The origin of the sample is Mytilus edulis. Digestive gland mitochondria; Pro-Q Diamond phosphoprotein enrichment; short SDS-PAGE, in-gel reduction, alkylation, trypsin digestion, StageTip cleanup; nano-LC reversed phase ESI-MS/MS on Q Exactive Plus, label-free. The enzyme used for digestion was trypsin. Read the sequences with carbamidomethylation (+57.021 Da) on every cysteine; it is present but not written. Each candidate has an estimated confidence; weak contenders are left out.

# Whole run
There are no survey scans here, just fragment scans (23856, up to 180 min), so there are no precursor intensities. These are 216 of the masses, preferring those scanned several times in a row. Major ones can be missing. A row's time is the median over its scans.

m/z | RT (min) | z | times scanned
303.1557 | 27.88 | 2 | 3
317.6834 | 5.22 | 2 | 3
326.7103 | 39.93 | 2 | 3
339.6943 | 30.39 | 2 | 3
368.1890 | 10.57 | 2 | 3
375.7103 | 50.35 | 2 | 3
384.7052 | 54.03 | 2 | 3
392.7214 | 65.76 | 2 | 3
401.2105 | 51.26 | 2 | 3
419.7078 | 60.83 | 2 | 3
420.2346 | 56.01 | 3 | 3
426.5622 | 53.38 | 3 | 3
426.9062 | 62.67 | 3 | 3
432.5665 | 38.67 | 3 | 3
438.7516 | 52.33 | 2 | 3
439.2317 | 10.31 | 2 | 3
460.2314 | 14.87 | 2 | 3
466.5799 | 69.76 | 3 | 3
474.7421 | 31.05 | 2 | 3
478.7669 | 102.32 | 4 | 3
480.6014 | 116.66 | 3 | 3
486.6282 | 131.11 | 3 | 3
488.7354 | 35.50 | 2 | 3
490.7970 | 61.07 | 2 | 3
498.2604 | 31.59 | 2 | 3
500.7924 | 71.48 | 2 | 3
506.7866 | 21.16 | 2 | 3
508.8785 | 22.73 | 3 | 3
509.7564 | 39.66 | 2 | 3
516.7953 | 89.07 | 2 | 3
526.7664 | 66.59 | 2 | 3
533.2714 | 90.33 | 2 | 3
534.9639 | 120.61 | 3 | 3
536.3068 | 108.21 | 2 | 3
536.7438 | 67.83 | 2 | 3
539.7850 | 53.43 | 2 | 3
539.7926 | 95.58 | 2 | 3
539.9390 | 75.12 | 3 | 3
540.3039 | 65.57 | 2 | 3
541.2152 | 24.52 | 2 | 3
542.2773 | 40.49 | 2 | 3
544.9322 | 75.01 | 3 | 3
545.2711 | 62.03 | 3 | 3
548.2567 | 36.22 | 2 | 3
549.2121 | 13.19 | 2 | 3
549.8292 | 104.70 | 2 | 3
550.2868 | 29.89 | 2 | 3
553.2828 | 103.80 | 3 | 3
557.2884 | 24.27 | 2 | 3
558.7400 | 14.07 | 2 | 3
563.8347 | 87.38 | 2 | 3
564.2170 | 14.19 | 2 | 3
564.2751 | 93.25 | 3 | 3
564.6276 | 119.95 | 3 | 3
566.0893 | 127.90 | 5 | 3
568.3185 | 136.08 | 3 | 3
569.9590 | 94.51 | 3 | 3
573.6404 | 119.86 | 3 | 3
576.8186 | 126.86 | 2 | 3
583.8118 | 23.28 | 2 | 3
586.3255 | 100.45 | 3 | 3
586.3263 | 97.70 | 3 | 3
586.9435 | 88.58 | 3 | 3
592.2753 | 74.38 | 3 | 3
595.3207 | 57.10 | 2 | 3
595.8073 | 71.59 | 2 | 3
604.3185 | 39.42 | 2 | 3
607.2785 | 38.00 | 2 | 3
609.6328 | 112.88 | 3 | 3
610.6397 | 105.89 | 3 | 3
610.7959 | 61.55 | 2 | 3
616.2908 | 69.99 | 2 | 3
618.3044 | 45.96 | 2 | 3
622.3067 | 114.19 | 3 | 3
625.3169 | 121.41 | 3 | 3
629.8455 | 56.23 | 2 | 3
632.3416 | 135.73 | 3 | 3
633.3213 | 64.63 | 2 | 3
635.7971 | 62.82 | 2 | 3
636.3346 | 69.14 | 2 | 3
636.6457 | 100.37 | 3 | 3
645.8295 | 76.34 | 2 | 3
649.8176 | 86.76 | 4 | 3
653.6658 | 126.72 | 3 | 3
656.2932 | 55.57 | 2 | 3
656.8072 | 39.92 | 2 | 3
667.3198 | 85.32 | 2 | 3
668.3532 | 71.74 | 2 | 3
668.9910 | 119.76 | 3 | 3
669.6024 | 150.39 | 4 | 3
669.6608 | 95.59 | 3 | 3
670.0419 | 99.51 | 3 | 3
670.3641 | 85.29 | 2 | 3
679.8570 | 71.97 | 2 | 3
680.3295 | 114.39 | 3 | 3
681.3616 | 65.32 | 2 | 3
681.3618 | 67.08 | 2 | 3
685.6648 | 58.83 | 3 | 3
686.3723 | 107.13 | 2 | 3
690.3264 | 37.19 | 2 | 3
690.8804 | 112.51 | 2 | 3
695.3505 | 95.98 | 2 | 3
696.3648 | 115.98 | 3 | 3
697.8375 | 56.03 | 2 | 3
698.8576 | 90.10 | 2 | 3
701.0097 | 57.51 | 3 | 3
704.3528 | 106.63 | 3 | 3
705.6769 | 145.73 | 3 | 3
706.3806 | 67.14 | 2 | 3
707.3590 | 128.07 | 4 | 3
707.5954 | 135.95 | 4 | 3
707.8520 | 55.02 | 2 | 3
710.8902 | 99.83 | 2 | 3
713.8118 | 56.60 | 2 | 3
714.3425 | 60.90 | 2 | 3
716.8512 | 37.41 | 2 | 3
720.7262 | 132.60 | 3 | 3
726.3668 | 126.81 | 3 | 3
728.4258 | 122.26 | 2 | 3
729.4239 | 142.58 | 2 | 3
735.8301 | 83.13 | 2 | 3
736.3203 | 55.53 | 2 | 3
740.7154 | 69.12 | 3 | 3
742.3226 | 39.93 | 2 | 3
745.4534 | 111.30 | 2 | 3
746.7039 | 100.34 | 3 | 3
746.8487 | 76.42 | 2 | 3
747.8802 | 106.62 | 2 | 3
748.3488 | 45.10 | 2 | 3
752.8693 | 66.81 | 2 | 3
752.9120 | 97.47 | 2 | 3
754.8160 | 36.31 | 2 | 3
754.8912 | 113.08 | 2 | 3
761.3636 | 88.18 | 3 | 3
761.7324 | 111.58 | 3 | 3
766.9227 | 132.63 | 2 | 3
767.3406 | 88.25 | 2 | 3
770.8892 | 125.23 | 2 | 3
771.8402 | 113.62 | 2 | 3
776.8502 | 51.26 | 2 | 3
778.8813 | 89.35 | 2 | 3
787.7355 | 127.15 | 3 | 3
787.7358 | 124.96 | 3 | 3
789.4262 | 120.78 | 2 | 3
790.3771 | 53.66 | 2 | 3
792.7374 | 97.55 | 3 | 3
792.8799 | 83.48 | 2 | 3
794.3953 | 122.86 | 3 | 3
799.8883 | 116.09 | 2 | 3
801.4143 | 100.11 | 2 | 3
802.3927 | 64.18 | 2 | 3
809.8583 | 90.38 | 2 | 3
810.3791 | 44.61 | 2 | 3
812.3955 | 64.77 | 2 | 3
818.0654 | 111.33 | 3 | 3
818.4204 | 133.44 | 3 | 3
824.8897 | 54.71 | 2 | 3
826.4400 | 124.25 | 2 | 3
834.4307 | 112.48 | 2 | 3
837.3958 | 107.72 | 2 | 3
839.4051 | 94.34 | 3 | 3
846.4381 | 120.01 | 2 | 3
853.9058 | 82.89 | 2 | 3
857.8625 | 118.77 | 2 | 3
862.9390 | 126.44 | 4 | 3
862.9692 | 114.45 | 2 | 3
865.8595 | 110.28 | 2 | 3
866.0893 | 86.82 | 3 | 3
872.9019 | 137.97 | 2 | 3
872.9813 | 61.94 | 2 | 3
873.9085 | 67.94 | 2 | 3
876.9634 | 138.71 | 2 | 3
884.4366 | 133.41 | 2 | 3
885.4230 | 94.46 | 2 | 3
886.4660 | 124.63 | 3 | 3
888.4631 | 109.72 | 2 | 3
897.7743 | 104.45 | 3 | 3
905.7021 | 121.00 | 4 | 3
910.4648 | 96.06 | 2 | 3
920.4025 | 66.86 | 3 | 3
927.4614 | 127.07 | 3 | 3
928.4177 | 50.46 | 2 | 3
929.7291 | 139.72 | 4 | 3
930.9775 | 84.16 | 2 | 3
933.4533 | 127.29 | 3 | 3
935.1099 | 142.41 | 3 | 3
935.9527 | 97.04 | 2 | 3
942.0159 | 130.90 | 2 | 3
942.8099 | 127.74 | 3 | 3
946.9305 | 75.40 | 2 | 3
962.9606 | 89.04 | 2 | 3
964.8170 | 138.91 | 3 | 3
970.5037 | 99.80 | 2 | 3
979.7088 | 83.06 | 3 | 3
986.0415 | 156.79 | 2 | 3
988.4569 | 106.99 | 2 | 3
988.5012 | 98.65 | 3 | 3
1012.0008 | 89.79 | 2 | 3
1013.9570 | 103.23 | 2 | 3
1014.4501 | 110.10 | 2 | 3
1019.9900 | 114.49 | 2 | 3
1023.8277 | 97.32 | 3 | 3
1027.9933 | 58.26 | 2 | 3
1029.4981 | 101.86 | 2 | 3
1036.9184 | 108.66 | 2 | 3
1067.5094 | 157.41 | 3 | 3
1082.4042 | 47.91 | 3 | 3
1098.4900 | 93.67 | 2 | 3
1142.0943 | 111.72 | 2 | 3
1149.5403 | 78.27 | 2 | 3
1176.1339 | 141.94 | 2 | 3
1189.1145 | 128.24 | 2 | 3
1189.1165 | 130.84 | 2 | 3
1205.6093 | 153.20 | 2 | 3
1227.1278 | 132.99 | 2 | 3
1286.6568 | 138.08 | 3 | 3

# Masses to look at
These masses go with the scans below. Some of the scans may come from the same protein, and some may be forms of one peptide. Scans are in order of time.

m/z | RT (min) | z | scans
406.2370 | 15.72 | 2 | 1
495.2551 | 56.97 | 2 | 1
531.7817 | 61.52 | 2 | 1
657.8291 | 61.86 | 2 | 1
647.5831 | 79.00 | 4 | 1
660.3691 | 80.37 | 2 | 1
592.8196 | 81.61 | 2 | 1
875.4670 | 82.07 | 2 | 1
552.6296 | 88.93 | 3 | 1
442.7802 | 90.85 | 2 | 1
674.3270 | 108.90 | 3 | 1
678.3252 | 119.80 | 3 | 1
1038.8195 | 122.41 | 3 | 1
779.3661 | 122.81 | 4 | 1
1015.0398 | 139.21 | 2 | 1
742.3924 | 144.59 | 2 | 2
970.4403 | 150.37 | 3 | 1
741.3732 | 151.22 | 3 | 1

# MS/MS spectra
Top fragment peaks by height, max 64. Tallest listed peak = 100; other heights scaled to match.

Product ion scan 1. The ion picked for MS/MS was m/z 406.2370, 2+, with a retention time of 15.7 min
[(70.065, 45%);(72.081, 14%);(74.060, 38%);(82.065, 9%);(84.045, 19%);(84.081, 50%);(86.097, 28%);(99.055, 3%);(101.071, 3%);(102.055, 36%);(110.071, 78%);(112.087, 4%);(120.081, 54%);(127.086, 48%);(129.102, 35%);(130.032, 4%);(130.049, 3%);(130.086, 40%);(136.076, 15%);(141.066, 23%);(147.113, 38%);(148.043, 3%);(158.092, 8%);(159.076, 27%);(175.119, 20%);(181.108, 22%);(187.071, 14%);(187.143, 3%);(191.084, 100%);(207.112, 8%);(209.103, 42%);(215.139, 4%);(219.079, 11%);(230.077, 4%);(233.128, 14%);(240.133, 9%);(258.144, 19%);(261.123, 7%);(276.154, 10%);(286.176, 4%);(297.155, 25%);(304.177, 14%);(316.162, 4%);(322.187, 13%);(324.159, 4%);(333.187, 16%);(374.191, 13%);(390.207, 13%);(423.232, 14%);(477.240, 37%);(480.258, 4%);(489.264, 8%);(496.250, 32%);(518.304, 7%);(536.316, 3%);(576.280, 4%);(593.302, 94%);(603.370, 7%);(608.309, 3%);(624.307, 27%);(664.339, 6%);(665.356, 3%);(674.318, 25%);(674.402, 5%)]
Proposed sequence: HAITIEK
Confidence in the match: 0.99
Not ruled out: none close
Protein: ABCC1 (MEDL_68229, A0A8S3VJK1)
Fragment ions: 147.11 is y1, 276.15 is y2, 603.37 is y5, 674.40 is y6, 209.10 is b2, 322.19 is b3, 423.23 is b4, 536.32 is b5, 665.36 is b6, 333.19 is b6++, 129.10 is y1-H2O, 130.09 is y1-NH3, 258.14 is y2-H2O, 304.18 is b3-H2O, 518.30 is b5-H2O, 181.11 is a2, 286.18 is internal-AIT, 74.06 is immonium T, 84.05 is immonium E-H2O, 84.08 is immonium K-NH3, 86.10 is immonium L/I, 102.06 is immonium E, 110.07 is immonium H

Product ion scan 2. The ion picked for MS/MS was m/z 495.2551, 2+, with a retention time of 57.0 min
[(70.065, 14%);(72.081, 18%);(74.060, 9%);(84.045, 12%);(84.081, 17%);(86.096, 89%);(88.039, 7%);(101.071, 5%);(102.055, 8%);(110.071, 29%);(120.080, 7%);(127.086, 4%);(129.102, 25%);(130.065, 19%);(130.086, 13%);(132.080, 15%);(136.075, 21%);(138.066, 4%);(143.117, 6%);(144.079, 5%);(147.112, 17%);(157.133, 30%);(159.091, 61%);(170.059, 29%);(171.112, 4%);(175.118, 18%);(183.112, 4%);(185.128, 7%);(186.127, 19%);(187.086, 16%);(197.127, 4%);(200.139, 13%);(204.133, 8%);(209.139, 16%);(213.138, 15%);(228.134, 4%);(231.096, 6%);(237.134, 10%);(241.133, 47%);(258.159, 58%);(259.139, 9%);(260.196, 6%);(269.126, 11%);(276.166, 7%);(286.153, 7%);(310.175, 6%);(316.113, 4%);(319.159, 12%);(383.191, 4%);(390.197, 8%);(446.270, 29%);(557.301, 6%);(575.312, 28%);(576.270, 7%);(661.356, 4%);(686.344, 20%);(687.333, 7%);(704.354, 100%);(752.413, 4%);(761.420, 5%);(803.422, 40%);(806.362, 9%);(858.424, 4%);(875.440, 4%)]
Proposed sequence: WVEEGITR
Confidence in the match: 0.99
Not ruled out: none close
Protein: Uncharacterized protein (MEDL_68488, A0A8S3VIT4)
Fragment ions: 175.12 is y1, 276.17 is y2, 446.27 is y4, 575.31 is y5, 704.35 is y6, 803.42 is y7, 286.15 is b2, 259.14 is y2-NH3, 557.30 is y5-H2O, 686.34 is y6-H2O, 687.33 is y6-NH3, 258.16 is a2, 143.12 is internal-GI-CO, 171.11 is internal-GI, 316.11 is internal-EEG, 72.08 is immonium V, 74.06 is immonium T, 84.05 is immonium E-H2O, 86.10 is immonium L/I, 102.06 is immonium E, 159.09 is immonium W

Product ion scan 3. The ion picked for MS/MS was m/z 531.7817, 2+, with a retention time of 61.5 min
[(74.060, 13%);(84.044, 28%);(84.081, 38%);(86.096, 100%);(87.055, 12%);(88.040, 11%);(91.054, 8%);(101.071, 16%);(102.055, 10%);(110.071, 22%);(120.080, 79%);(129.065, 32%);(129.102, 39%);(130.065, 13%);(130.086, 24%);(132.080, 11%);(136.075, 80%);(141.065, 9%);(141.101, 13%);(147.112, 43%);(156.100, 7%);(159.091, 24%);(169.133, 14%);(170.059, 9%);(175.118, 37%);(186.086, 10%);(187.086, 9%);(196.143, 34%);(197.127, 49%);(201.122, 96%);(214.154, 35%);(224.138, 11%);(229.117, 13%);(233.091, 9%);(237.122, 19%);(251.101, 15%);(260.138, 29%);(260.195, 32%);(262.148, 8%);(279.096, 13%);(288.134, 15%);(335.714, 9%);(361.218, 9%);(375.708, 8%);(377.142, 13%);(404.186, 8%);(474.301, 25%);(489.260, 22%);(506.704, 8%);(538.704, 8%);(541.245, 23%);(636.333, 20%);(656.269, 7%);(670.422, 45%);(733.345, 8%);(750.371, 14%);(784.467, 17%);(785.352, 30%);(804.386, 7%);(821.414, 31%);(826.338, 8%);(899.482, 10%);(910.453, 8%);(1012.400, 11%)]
Proposed sequence: QIANFGGDIK
Confidence in the match: 0.99
Not ruled out: none close
Protein: PLS3 (MEDL_23495, A0A8S3RSA0)
Fragment ions: 147.11 is y1, 260.20 is y2, 489.26 is y5, 636.33 is y6, 750.37 is y7, 821.41 is y8, 129.10 is y1-H2O, 130.09 is y1-NH3, 733.35 is y7-NH3, 804.39 is y8-NH3, 224.14 is b2-H2O, 785.35 is b8-H2O, 101.07 is a1, 214.15 is a2, 377.14 is internal-FGGD, 84.04 is immonium Q-NH3, 84.08 is immonium K-NH3, 86.10 is immonium L/I, 87.06 is immonium N, 88.04 is immonium D, 120.08 is immonium F

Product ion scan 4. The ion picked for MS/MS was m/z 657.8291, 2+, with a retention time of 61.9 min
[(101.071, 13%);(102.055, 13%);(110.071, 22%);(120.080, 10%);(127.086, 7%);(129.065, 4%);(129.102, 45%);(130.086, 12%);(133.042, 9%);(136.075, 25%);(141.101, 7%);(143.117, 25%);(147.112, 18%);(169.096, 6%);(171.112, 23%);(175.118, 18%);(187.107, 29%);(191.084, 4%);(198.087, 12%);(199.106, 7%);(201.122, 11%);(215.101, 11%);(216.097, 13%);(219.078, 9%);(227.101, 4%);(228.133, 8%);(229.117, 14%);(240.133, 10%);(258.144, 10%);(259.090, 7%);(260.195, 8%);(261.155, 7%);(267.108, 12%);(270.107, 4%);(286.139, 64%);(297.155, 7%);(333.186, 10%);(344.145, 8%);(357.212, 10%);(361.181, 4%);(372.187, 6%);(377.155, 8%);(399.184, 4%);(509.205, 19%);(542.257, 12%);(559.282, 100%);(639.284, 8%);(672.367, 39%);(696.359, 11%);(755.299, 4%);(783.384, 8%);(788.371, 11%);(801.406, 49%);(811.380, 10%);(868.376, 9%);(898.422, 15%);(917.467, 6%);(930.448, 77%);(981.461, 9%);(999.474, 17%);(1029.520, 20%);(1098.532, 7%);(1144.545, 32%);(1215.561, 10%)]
Proposed sequence: VADVEEIPESAR
Confidence in the match: 0.99
Not ruled out: none close
Protein: DNAH (MEDL_44628, A0A8S3TJY6)
Fragment ions: 175.12 is y1, 333.19 is y3, 559.28 is y5, 672.37 is y6, 801.41 is y7, 930.45 is y8, 1029.52 is y9, 1144.55 is y10, 171.11 is b2, 286.14 is b3, 542.26 is y5-NH3, 143.12 is a2, 258.14 is a3, 187.11 is internal-DV-CO, 199.11 is internal-PE-CO, 201.12 is internal-VE-CO, 215.10 is internal-DV, 227.10 is internal-PE, 229.12 is internal-VE, 259.09 is internal-EE, 344.15 is internal-DVE, 102.06 is immonium E

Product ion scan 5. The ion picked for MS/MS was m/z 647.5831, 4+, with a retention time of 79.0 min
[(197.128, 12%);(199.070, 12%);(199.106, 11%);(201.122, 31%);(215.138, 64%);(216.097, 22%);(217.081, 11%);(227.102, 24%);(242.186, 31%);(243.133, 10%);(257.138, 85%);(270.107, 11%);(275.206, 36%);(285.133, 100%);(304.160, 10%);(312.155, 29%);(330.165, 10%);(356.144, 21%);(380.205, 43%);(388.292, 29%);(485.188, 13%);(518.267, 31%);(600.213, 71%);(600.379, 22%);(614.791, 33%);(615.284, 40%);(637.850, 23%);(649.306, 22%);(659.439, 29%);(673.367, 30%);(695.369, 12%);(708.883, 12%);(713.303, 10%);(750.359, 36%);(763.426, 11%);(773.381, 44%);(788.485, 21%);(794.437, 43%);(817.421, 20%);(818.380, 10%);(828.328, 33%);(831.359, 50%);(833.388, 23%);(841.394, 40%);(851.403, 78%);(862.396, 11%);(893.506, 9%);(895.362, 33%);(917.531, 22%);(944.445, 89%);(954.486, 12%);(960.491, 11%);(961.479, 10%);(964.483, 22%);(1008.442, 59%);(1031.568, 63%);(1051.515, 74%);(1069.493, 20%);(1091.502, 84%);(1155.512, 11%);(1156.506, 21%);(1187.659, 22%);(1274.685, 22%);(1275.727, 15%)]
Proposed sequence: LKPEEEDLDTAASGVNEESAIIKK as its M+1 isotope
Confidence in the match: 0.99
Not ruled out: none close
Protein: SLC7A4 (MEDL_59846, A0A8S3UUX1)
Fragment ions: 275.21 is y2, 388.29 is y3, 659.44 is y6, 788.49 is y7, 917.53 is y8, 1031.57 is y9, 1187.66 is y11, 1274.69 is y12, 637.85 is y12++, 673.37 is y13++, 708.88 is y14++, 242.19 is b2, 841.39 is b7, 954.49 is b8, 1069.49 is b9, 1091.50 is b21-NH3++, 216.10 is internal-ASG, 312.16 is internal-LDT-H2O, 330.17 is internal-LDT, 356.14 is internal-PEE, 485.19 is internal-PEEE, 600.21 is internal-PEEED

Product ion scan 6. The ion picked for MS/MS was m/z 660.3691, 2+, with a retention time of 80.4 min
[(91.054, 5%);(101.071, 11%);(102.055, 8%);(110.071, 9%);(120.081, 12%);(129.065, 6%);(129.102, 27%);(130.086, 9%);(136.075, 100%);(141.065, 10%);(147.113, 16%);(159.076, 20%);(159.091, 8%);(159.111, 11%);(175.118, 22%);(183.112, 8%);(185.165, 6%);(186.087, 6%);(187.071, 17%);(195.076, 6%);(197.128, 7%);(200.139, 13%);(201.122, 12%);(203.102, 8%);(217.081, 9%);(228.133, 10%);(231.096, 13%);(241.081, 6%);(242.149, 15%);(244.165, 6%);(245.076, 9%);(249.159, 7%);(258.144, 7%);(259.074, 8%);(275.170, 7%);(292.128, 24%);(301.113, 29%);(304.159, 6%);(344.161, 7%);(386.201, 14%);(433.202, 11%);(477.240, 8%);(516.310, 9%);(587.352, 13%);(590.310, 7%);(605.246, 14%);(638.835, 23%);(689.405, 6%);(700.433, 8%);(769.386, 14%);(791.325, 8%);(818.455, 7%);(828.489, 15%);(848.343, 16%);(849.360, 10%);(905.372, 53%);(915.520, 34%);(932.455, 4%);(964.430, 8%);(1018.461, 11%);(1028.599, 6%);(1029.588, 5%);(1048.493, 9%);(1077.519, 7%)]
Proposed sequence: AGYLSGALALQQK
Confidence in the match: 0.99
Not ruled out: none close
Protein: LanC-like protein 3 homolog,LanC-like protein 3 (MEDL_16932, A0A8S3R564)
Fragment ions: 147.11 is y1, 275.17 is y2, 516.31 is y4, 587.35 is y5, 700.43 is y6, 828.49 is y8, 915.52 is y9, 1028.60 is y10, 129.07 is b2, 292.13 is b3, 129.10 is y1-H2O, 130.09 is y1-NH3, 258.14 is y2-NH3, 386.20 is y3-NH3, 101.07 is a2, 242.15 is internal-GAL, 136.08 is immonium Y

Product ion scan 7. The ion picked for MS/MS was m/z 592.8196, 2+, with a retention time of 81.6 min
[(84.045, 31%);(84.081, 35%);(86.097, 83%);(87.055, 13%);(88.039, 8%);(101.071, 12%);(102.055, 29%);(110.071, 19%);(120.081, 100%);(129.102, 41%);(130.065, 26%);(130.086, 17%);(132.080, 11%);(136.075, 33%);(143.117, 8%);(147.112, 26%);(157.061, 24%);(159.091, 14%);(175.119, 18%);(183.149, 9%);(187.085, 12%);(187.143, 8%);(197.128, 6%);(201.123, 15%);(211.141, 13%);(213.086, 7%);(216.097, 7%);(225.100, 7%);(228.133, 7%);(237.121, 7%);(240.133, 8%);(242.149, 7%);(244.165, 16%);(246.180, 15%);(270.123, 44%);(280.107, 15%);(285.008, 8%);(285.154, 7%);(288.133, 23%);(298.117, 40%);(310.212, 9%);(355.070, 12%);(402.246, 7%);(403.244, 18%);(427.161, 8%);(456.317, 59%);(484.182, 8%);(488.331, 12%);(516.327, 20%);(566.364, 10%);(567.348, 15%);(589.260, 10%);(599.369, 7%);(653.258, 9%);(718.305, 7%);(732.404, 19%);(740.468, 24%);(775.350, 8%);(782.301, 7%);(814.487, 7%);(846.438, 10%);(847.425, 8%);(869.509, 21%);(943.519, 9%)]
Proposed sequence: EWEGVQPLVK
Confidence in the match: 0.99
Not ruled out: none close
Protein: Armadillo repeat-containing protein 3 (MEDL_57363, A0A8S3UNT4)
Fragment ions: 147.11 is y1, 246.18 is y2, 456.32 is y4, 740.47 is y7, 869.51 is y8, 129.10 is y1-H2O, 130.09 is y1-NH3, 567.35 is y5-NH3, 298.12 is b2-H2O, 427.16 is b3-H2O, 484.18 is b4-H2O, 102.06 is a1, 288.13 is a2, 285.15 is internal-GVQ, 310.21 is internal-PLV, 84.05 is immonium E-H2O, 84.08 is immonium K-NH3, 86.10 is immonium L/I, 101.07 is immonium Q, 159.09 is immonium W

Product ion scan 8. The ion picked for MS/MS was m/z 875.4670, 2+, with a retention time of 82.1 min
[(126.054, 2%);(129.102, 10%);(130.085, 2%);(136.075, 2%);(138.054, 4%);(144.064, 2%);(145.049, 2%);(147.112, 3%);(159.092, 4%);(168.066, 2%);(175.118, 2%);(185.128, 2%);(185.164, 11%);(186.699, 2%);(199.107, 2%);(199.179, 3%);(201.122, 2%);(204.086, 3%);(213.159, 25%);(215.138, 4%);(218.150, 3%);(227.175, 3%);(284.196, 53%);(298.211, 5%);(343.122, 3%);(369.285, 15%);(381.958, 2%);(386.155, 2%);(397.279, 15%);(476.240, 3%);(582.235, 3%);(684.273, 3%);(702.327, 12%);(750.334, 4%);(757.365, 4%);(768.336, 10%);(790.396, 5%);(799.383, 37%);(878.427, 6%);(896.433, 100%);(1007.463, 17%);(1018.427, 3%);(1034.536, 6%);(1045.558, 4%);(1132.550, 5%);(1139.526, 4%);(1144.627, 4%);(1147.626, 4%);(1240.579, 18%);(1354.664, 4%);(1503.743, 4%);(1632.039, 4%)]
Proposed sequence: LVALITDQPPPEEEAK
Confidence in the match: 0.99
Not ruled out: none close
Protein: Armadillo repeat-containing protein 3 (MEDL_57363, A0A8S3UNT4)
Fragment ions: 147.11 is y1, 218.15 is y2, 476.24 is y4, 702.33 is y6, 799.38 is y7, 896.43 is y8, 1139.53 is y10, 1240.58 is y11, 213.16 is b2, 284.20 is b3, 397.28 is b4, 129.10 is y1-H2O, 130.09 is y1-NH3, 201.12 is y2-NH3, 878.43 is y8-H2O, 1007.46 is y9-NH3, 185.16 is a2, 369.29 is a4, 185.13 is internal-AL, 199.18 is internal-LI-CO, 215.14 is internal-IT, 227.18 is internal-LI, 298.21 is internal-ALI, 582.24 is internal-PPEEE

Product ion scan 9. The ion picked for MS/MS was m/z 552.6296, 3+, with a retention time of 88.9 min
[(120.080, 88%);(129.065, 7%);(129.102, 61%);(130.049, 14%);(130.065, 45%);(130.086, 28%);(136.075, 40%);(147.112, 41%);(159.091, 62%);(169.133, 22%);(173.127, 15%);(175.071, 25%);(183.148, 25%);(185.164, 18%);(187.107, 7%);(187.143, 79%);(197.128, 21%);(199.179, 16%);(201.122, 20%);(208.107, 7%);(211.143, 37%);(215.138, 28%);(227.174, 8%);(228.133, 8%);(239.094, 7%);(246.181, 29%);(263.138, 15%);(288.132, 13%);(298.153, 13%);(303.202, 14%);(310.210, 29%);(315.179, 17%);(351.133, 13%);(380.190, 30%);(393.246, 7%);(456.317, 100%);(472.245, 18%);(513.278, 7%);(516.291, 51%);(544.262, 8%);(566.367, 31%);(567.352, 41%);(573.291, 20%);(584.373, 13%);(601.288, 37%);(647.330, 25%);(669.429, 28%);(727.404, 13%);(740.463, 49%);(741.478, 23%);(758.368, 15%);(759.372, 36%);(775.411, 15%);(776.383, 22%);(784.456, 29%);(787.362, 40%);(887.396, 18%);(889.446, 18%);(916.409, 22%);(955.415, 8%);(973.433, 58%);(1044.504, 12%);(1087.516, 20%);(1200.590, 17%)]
Relative to scan 7, this peptide measures about 471.24 Da heavier. The peaks in common include that scan's y1, y2, y4 and y7.
Proposed sequence: DSIREWEGVQPLVK
Confidence in the match: 0.99
Not ruled out: none close
Protein: Armadillo repeat-containing protein 3 (MEDL_57363, A0A8S3UNT4)
Fragment ions: 147.11 is y1, 246.18 is y2, 456.32 is y4, 584.37 is y5, 740.46 is y7, 727.40 is y12++, 472.25 is b4, 601.29 is b5, 787.36 is b6, 916.41 is b7, 973.43 is b8, 129.10 is y1-H2O, 130.09 is y1-NH3, 567.35 is y5-NH3, 955.42 is b8-H2O, 175.07 is a2, 759.37 is a6, 310.21 is internal-PLV, 159.09 is immonium W

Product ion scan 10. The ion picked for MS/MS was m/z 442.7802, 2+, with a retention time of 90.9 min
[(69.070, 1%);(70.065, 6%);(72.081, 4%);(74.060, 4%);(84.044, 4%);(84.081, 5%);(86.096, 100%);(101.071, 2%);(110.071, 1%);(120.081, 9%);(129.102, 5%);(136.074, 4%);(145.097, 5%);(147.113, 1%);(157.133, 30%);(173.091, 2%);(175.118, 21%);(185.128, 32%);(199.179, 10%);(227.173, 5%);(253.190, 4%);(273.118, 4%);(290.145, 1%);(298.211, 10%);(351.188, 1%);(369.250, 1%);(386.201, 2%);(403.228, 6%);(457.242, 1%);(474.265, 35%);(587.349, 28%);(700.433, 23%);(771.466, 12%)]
Proposed sequence: LALLALDR
Confidence in the match: 0.99
Not ruled out: none close
Protein: Armadillo repeat-containing protein 3 (MEDL_57363, A0A8S3UNT4)
Fragment ions: 175.12 is y1, 290.15 is y2, 403.23 is y3, 474.27 is y4, 587.35 is y5, 700.43 is y6, 771.47 is y7, 185.13 is b2, 298.21 is b3, 273.12 is y2-NH3, 386.20 is y3-NH3, 457.24 is y4-NH3, 157.13 is a2, 199.18 is internal-LL-CO, 227.17 is internal-LL, 369.25 is internal-ALLA, 86.10 is immonium L/I

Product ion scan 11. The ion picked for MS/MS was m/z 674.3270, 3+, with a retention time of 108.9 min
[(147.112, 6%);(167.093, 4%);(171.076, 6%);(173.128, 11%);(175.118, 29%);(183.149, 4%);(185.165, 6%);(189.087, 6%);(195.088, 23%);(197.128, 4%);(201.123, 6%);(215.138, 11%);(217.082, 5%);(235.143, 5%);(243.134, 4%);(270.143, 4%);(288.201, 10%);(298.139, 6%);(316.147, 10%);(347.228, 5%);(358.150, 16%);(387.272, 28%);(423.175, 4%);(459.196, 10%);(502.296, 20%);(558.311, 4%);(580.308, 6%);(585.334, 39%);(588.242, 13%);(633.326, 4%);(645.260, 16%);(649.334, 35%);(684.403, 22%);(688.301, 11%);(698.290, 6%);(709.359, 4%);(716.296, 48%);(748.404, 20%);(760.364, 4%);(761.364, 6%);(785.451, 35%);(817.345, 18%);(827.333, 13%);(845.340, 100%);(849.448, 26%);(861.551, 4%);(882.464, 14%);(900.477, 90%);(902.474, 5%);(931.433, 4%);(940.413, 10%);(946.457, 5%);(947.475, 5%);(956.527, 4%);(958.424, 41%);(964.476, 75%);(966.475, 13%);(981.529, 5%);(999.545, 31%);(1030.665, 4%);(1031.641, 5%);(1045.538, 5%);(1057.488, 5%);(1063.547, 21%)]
Proposed sequence: GHYTEGAELVDTVM(ox)DVIR
Confidence in the match: 0.99
Not ruled out: none close
Protein: Tubulin beta chain (MEDL_33542, A0A8S3SMY1)
Fragment ions: 175.12 is y1, 288.20 is y2, 387.27 is y3, 502.30 is y4, 649.33 is y5, 748.40 is y6, 849.45 is y7, 964.48 is y8, 1063.55 is y9, 195.09 is b2, 358.15 is b3, 459.20 is b4, 588.24 is b5, 645.26 is b6, 716.30 is b7, 845.34 is b8, 423.18 is b8++, 958.42 is b9, 1057.49 is b10, 585.33 is y5-CH4SO, 684.40 is y6-CH4SO, 785.45 is y7-CH4SO, 900.48 is y8-CH4SO, 946.46 is y8-H2O, 999.55 is y9-CH4SO, 1045.54 is y9-H2O, 580.31 is y10-NH3++, 698.29 is b7-H2O, 827.33 is b8-H2O, 940.41 is b9-H2O, 167.09 is a2, 688.30 is a7, 817.35 is a8, 173.13 is internal-TV-CO, 189.09 is internal-DT-CO, 201.12 is internal-TV, 215.14 is internal-EL-CO, 217.08 is internal-DT, 243.13 is internal-EL, 298.14 is internal-VDT-H2O, 316.15 is internal-VDT

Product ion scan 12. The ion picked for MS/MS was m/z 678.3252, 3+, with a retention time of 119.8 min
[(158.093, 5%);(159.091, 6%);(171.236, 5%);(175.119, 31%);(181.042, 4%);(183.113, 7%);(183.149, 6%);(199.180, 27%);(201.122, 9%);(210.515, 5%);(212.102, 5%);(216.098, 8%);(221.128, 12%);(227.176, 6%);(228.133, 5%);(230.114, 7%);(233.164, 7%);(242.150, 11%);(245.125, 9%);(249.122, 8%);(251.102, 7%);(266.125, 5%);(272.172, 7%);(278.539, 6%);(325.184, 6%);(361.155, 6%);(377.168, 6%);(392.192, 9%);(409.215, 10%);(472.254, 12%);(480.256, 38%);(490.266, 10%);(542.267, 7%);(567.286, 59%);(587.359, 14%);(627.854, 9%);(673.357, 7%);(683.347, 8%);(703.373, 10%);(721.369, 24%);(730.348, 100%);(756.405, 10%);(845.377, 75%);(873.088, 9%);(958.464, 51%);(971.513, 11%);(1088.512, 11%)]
Proposed sequence: IQTFLNNDELDYSAFSR
Confidence in the match: 0.99
Not ruled out: none close
Protein: ABCC1 (MEDL_68229, A0A8S3VJK1)
Fragment ions: 175.12 is y1, 409.22 is y3, 480.26 is y4, 567.29 is y5, 730.35 is y6, 845.38 is y7, 958.46 is y8, 242.15 is b2, 490.27 is b4, 158.09 is y1-NH3, 245.13 is y2-NH3, 392.19 is y3-NH3, 325.18 is b3-H2O, 472.25 is b4-H2O, 212.10 is internal-QT-H2O, 221.13 is internal-TF-CO, 228.13 is internal-LN, 230.11 is internal-QT, 249.12 is internal-TF, 251.10 is internal-YS

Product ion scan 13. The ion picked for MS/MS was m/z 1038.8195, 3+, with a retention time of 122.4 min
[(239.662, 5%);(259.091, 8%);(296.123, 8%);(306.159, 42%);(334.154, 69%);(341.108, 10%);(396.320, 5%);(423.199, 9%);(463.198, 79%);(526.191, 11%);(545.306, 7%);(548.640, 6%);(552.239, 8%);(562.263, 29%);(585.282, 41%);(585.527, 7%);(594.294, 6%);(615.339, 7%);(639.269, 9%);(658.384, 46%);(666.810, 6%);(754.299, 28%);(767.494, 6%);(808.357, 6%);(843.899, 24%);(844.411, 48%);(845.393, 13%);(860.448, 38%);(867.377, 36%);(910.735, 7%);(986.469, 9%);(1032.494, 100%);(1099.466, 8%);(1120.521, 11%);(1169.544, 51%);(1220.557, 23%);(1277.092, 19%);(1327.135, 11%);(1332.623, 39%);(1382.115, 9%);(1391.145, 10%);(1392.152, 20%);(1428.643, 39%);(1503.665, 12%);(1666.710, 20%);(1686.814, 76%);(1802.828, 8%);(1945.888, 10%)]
Proposed sequence: FWEVISDEHGIDPSGIYHGDSDLQLER
Confidence in the match: 0.90
Not ruled out: none close
Protein: Tubulin beta chain (MEDL_33542, A0A8S3SMY1)
Fragment ions: 545.31 is y4, 658.38 is y5, 860.45 is y7, 1032.49 is y9, 1169.54 is y10, 585.28 is y10++, 1332.62 is y11, 666.81 is y11++, 1686.81 is y15, 843.90 is y15++, 986.47 is y18++, 1220.56 is y22++, 1277.09 is y23++, 1391.15 is y25++, 334.15 is b2, 463.20 is b3, 562.26 is b4, 1428.64 is b12, 1945.89 is b17, 306.16 is a2, 423.20 is internal-HGID

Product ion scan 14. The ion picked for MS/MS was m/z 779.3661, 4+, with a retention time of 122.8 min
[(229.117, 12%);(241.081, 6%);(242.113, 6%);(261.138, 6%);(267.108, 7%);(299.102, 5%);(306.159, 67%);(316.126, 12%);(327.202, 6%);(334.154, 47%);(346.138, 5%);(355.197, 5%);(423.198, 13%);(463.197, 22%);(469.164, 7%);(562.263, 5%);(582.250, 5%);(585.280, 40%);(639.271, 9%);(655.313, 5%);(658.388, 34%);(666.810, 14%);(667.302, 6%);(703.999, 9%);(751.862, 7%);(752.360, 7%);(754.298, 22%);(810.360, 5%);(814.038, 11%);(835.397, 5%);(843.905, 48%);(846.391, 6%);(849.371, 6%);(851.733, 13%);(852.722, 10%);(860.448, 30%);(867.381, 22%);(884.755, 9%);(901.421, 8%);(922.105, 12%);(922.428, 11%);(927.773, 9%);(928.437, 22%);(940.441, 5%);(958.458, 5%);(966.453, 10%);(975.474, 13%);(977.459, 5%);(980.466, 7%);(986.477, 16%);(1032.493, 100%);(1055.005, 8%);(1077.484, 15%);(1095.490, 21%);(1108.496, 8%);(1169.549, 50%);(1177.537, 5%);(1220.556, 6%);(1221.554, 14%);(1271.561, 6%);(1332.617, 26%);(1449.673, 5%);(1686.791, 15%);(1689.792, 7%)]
Same neutral mass as scan 13, at another charge and at about the same time. The peaks in common include that scan's y10, y10++, y11, y11++, y15, y15++, y18++ and y22++.
Proposed sequence: FWEVISDEHGIDPSGIYHGDSDLQLER
Confidence in the match: 0.99
Not ruled out: none close
Protein: Tubulin beta chain (MEDL_33542, A0A8S3SMY1)
Fragment ions: 658.39 is y5, 860.45 is y7, 975.47 is y8, 1032.49 is y9, 1169.55 is y10, 585.28 is y10++, 1332.62 is y11, 666.81 is y11++, 751.86 is y13++, 1686.79 is y15, 843.91 is y15++, 901.42 is y16++, 986.48 is y18++, 1055.01 is y19++, 1220.56 is y22++, 814.04 is y22+++, 851.73 is y23+++, 884.76 is y24+++, 927.77 is y25+++, 334.15 is b2, 463.20 is b3, 562.26 is b4, 835.40 is y15-NH3++, 977.46 is y18-H2O++, 306.16 is a2, 229.12 is internal-EV, 242.11 is internal-PSG, 267.11 is internal-EH, 316.13 is internal-WE, 355.20 is internal-PSGI, 423.20 is internal-HGID, 469.16 is internal-SDEH, 752.36 is y13++ M+1

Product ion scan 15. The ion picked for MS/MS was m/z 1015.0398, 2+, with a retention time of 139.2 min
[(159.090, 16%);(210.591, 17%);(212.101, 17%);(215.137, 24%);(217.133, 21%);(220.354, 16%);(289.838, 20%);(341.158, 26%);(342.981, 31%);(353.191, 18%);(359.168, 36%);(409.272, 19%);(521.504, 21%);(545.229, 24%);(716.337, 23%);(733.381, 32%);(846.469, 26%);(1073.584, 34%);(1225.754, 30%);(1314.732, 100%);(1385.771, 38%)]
Proposed sequence: NPFADVALQNLLNSNLSAK
Confidence in the match: 0.90
Not ruled out: none close
Protein: Armadillo repeat-containing protein 3 (MEDL_57363, A0A8S3UNT4)
Fragment ions: 733.38 is y7, 846.47 is y8, 1073.58 is y10, 1314.73 is y12, 1385.77 is y13, 212.10 is b2, 359.17 is b3, 545.23 is b5, 341.16 is b3-H2O

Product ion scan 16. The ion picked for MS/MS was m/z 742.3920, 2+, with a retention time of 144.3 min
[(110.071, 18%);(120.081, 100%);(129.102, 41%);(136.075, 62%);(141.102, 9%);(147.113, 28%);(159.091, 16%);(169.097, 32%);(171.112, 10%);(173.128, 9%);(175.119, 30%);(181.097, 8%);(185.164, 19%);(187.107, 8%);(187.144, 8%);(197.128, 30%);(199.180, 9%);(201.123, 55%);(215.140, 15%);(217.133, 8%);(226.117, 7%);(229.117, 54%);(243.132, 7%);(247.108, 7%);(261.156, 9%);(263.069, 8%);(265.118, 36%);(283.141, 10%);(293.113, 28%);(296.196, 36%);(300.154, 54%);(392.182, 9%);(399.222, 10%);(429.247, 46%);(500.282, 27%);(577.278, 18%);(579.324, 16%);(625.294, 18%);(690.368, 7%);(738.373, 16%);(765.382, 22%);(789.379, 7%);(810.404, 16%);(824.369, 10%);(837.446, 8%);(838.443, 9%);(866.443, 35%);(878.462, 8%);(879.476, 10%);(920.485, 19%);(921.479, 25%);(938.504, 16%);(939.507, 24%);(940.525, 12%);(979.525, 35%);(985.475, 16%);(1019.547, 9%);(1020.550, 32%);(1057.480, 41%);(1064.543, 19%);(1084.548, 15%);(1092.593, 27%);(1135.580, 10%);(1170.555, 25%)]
Proposed sequence: EYVLLQLEASYR
Confidence in the match: 0.85
Not ruled out: none close
Protein: ATP synthase subunit b (MEDL_26226, A0A8S3S1F7)
Fragment ions: 175.12 is y1, 625.29 is y5, 738.37 is y6, 866.44 is y7, 979.53 is y8, 1092.59 is y9, 293.11 is b2, 392.18 is b3, 265.12 is a2, 136.08 is immonium Y

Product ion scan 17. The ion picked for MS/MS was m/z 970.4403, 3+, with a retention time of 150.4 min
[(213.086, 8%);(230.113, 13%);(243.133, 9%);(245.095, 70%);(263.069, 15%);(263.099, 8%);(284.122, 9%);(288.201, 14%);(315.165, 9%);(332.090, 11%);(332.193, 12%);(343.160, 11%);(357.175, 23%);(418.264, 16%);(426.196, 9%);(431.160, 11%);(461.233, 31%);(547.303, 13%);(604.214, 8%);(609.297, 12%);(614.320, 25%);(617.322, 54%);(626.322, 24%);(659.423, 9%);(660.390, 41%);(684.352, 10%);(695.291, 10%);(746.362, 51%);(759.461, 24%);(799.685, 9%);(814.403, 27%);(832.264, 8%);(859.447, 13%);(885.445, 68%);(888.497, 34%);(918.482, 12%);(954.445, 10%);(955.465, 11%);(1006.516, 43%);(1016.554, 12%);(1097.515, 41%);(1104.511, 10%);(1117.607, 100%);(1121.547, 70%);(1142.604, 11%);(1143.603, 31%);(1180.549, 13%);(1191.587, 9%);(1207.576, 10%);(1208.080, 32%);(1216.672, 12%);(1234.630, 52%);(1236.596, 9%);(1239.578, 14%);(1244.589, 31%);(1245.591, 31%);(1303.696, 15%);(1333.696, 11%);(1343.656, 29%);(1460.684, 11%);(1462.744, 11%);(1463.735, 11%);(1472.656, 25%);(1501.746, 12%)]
Proposed sequence: no confident match

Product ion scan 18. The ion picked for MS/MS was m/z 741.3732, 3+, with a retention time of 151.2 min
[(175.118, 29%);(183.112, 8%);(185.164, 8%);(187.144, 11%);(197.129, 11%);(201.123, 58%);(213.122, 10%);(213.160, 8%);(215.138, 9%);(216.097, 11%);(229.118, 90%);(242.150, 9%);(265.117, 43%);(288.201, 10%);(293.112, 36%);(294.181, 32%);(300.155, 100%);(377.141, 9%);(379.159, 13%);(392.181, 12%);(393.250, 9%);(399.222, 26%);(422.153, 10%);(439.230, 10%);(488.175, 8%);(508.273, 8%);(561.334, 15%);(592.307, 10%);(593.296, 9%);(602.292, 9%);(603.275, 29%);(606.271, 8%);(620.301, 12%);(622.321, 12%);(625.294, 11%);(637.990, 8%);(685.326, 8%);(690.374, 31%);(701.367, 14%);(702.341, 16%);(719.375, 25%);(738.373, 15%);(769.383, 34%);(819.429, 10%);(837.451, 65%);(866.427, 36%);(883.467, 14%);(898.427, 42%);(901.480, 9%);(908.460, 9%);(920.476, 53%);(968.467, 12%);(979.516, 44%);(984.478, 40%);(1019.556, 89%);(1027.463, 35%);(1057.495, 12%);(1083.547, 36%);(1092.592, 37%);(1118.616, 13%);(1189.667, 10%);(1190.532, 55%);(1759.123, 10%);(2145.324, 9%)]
Proposed sequence: QLSQYVVTIYEEFNDVFK
Confidence in the match: 0.99
Not ruled out: none close
Protein: DNAH (MEDL_44628, A0A8S3TJY6)
Fragment ions: 294.18 is y2, 393.25 is y3, 197.13 is y3++, 508.27 is y4, 622.32 is y5, 769.38 is y6, 898.43 is y7, 1027.46 is y8, 1190.53 is y9, 242.15 is b2, 620.30 is b5, 719.38 is b6, 439.23 is b4-H2O, 602.29 is b5-H2O, 603.28 is b5-NH3, 701.37 is b6-H2O, 702.34 is b6-NH3, 901.48 is b8-H2O, 592.31 is a5, 379.16 is internal-SQY, 422.15 is internal-YEE

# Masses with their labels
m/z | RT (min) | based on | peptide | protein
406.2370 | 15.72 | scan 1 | HAITIEK | ABCC1 (A0A8S3VJK1)
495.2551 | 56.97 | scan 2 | WVEEGITR | Uncharacterized protein (A0A8S3VIT4)
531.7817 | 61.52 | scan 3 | QIANFGGDIK | PLS3 (A0A8S3RSA0)
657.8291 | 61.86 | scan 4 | VADVEEIPESAR | DNAH (A0A8S3TJY6)
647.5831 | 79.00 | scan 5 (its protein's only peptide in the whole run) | LKPEEEDLDTAASGVNEESAIIKK as its M+1 isotope | SLC7A4 (A0A8S3UUX1) (rests on one peptide)
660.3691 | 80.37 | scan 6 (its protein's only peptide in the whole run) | AGYLSGALALQQK | LanC-like protein 3 homolog,LanC-like protein 3 (A0A8S3R564) (rests on one peptide)
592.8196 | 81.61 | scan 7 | EWEGVQPLVK | Armadillo repeat-containing protein 3 (A0A8S3UNT4)
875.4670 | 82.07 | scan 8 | LVALITDQPPPEEEAK | Armadillo repeat-containing protein 3 (A0A8S3UNT4)
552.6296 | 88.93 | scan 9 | DSIREWEGVQPLVK | Armadillo repeat-containing protein 3 (A0A8S3UNT4)
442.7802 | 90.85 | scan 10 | LALLALDR | Armadillo repeat-containing protein 3 (A0A8S3UNT4)
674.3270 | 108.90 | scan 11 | GHYTEGAELVDTVM(ox)DVIR | Tubulin beta chain (A0A8S3SMY1)
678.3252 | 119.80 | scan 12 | IQTFLNNDELDYSAFSR | ABCC1 (A0A8S3VJK1)
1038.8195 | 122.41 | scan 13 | FWEVISDEHGIDPSGIYHGDSDLQLER | Tubulin beta chain (A0A8S3SMY1)
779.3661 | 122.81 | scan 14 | FWEVISDEHGIDPSGIYHGDSDLQLER | Tubulin beta chain (A0A8S3SMY1)
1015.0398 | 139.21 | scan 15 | NPFADVALQNLLNSNLSAK | Armadillo repeat-containing protein 3 (A0A8S3UNT4)
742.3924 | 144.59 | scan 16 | EYVLLQLEASYR | ATP synthase subunit b (A0A8S3S1F7)
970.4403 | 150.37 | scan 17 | unassigned | -
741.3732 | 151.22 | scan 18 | QLSQYVVTIYEEFNDVFK | DNAH (A0A8S3TJY6)

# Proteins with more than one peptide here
- Scans 1 and 12: 2 peptides of ABCC1 (MEDL_68229, A0A8S3VJK1). These scans cover residues 595-611 and 617-623 of its 1197 residues.
- Scans 4 and 18: 2 peptides of DNAH (MEDL_44628, A0A8S3TJY6). These scans cover residues 450-467 and 688-699 of its 754 residues.
- Scans 7, 8, 9, 10 and 15: 5 peptides of Armadillo repeat-containing protein 3 (MEDL_57363, A0A8S3UNT4). These scans cover residues 229-236, 281-296, 409-422 and 596-614 of its 930 residues.
- Scans 11, 13 and 14: 2 peptides of Tubulin beta chain (MEDL_33542, A0A8S3SMY1). These scans cover residues 20-46 and 104-121 of its 447 residues.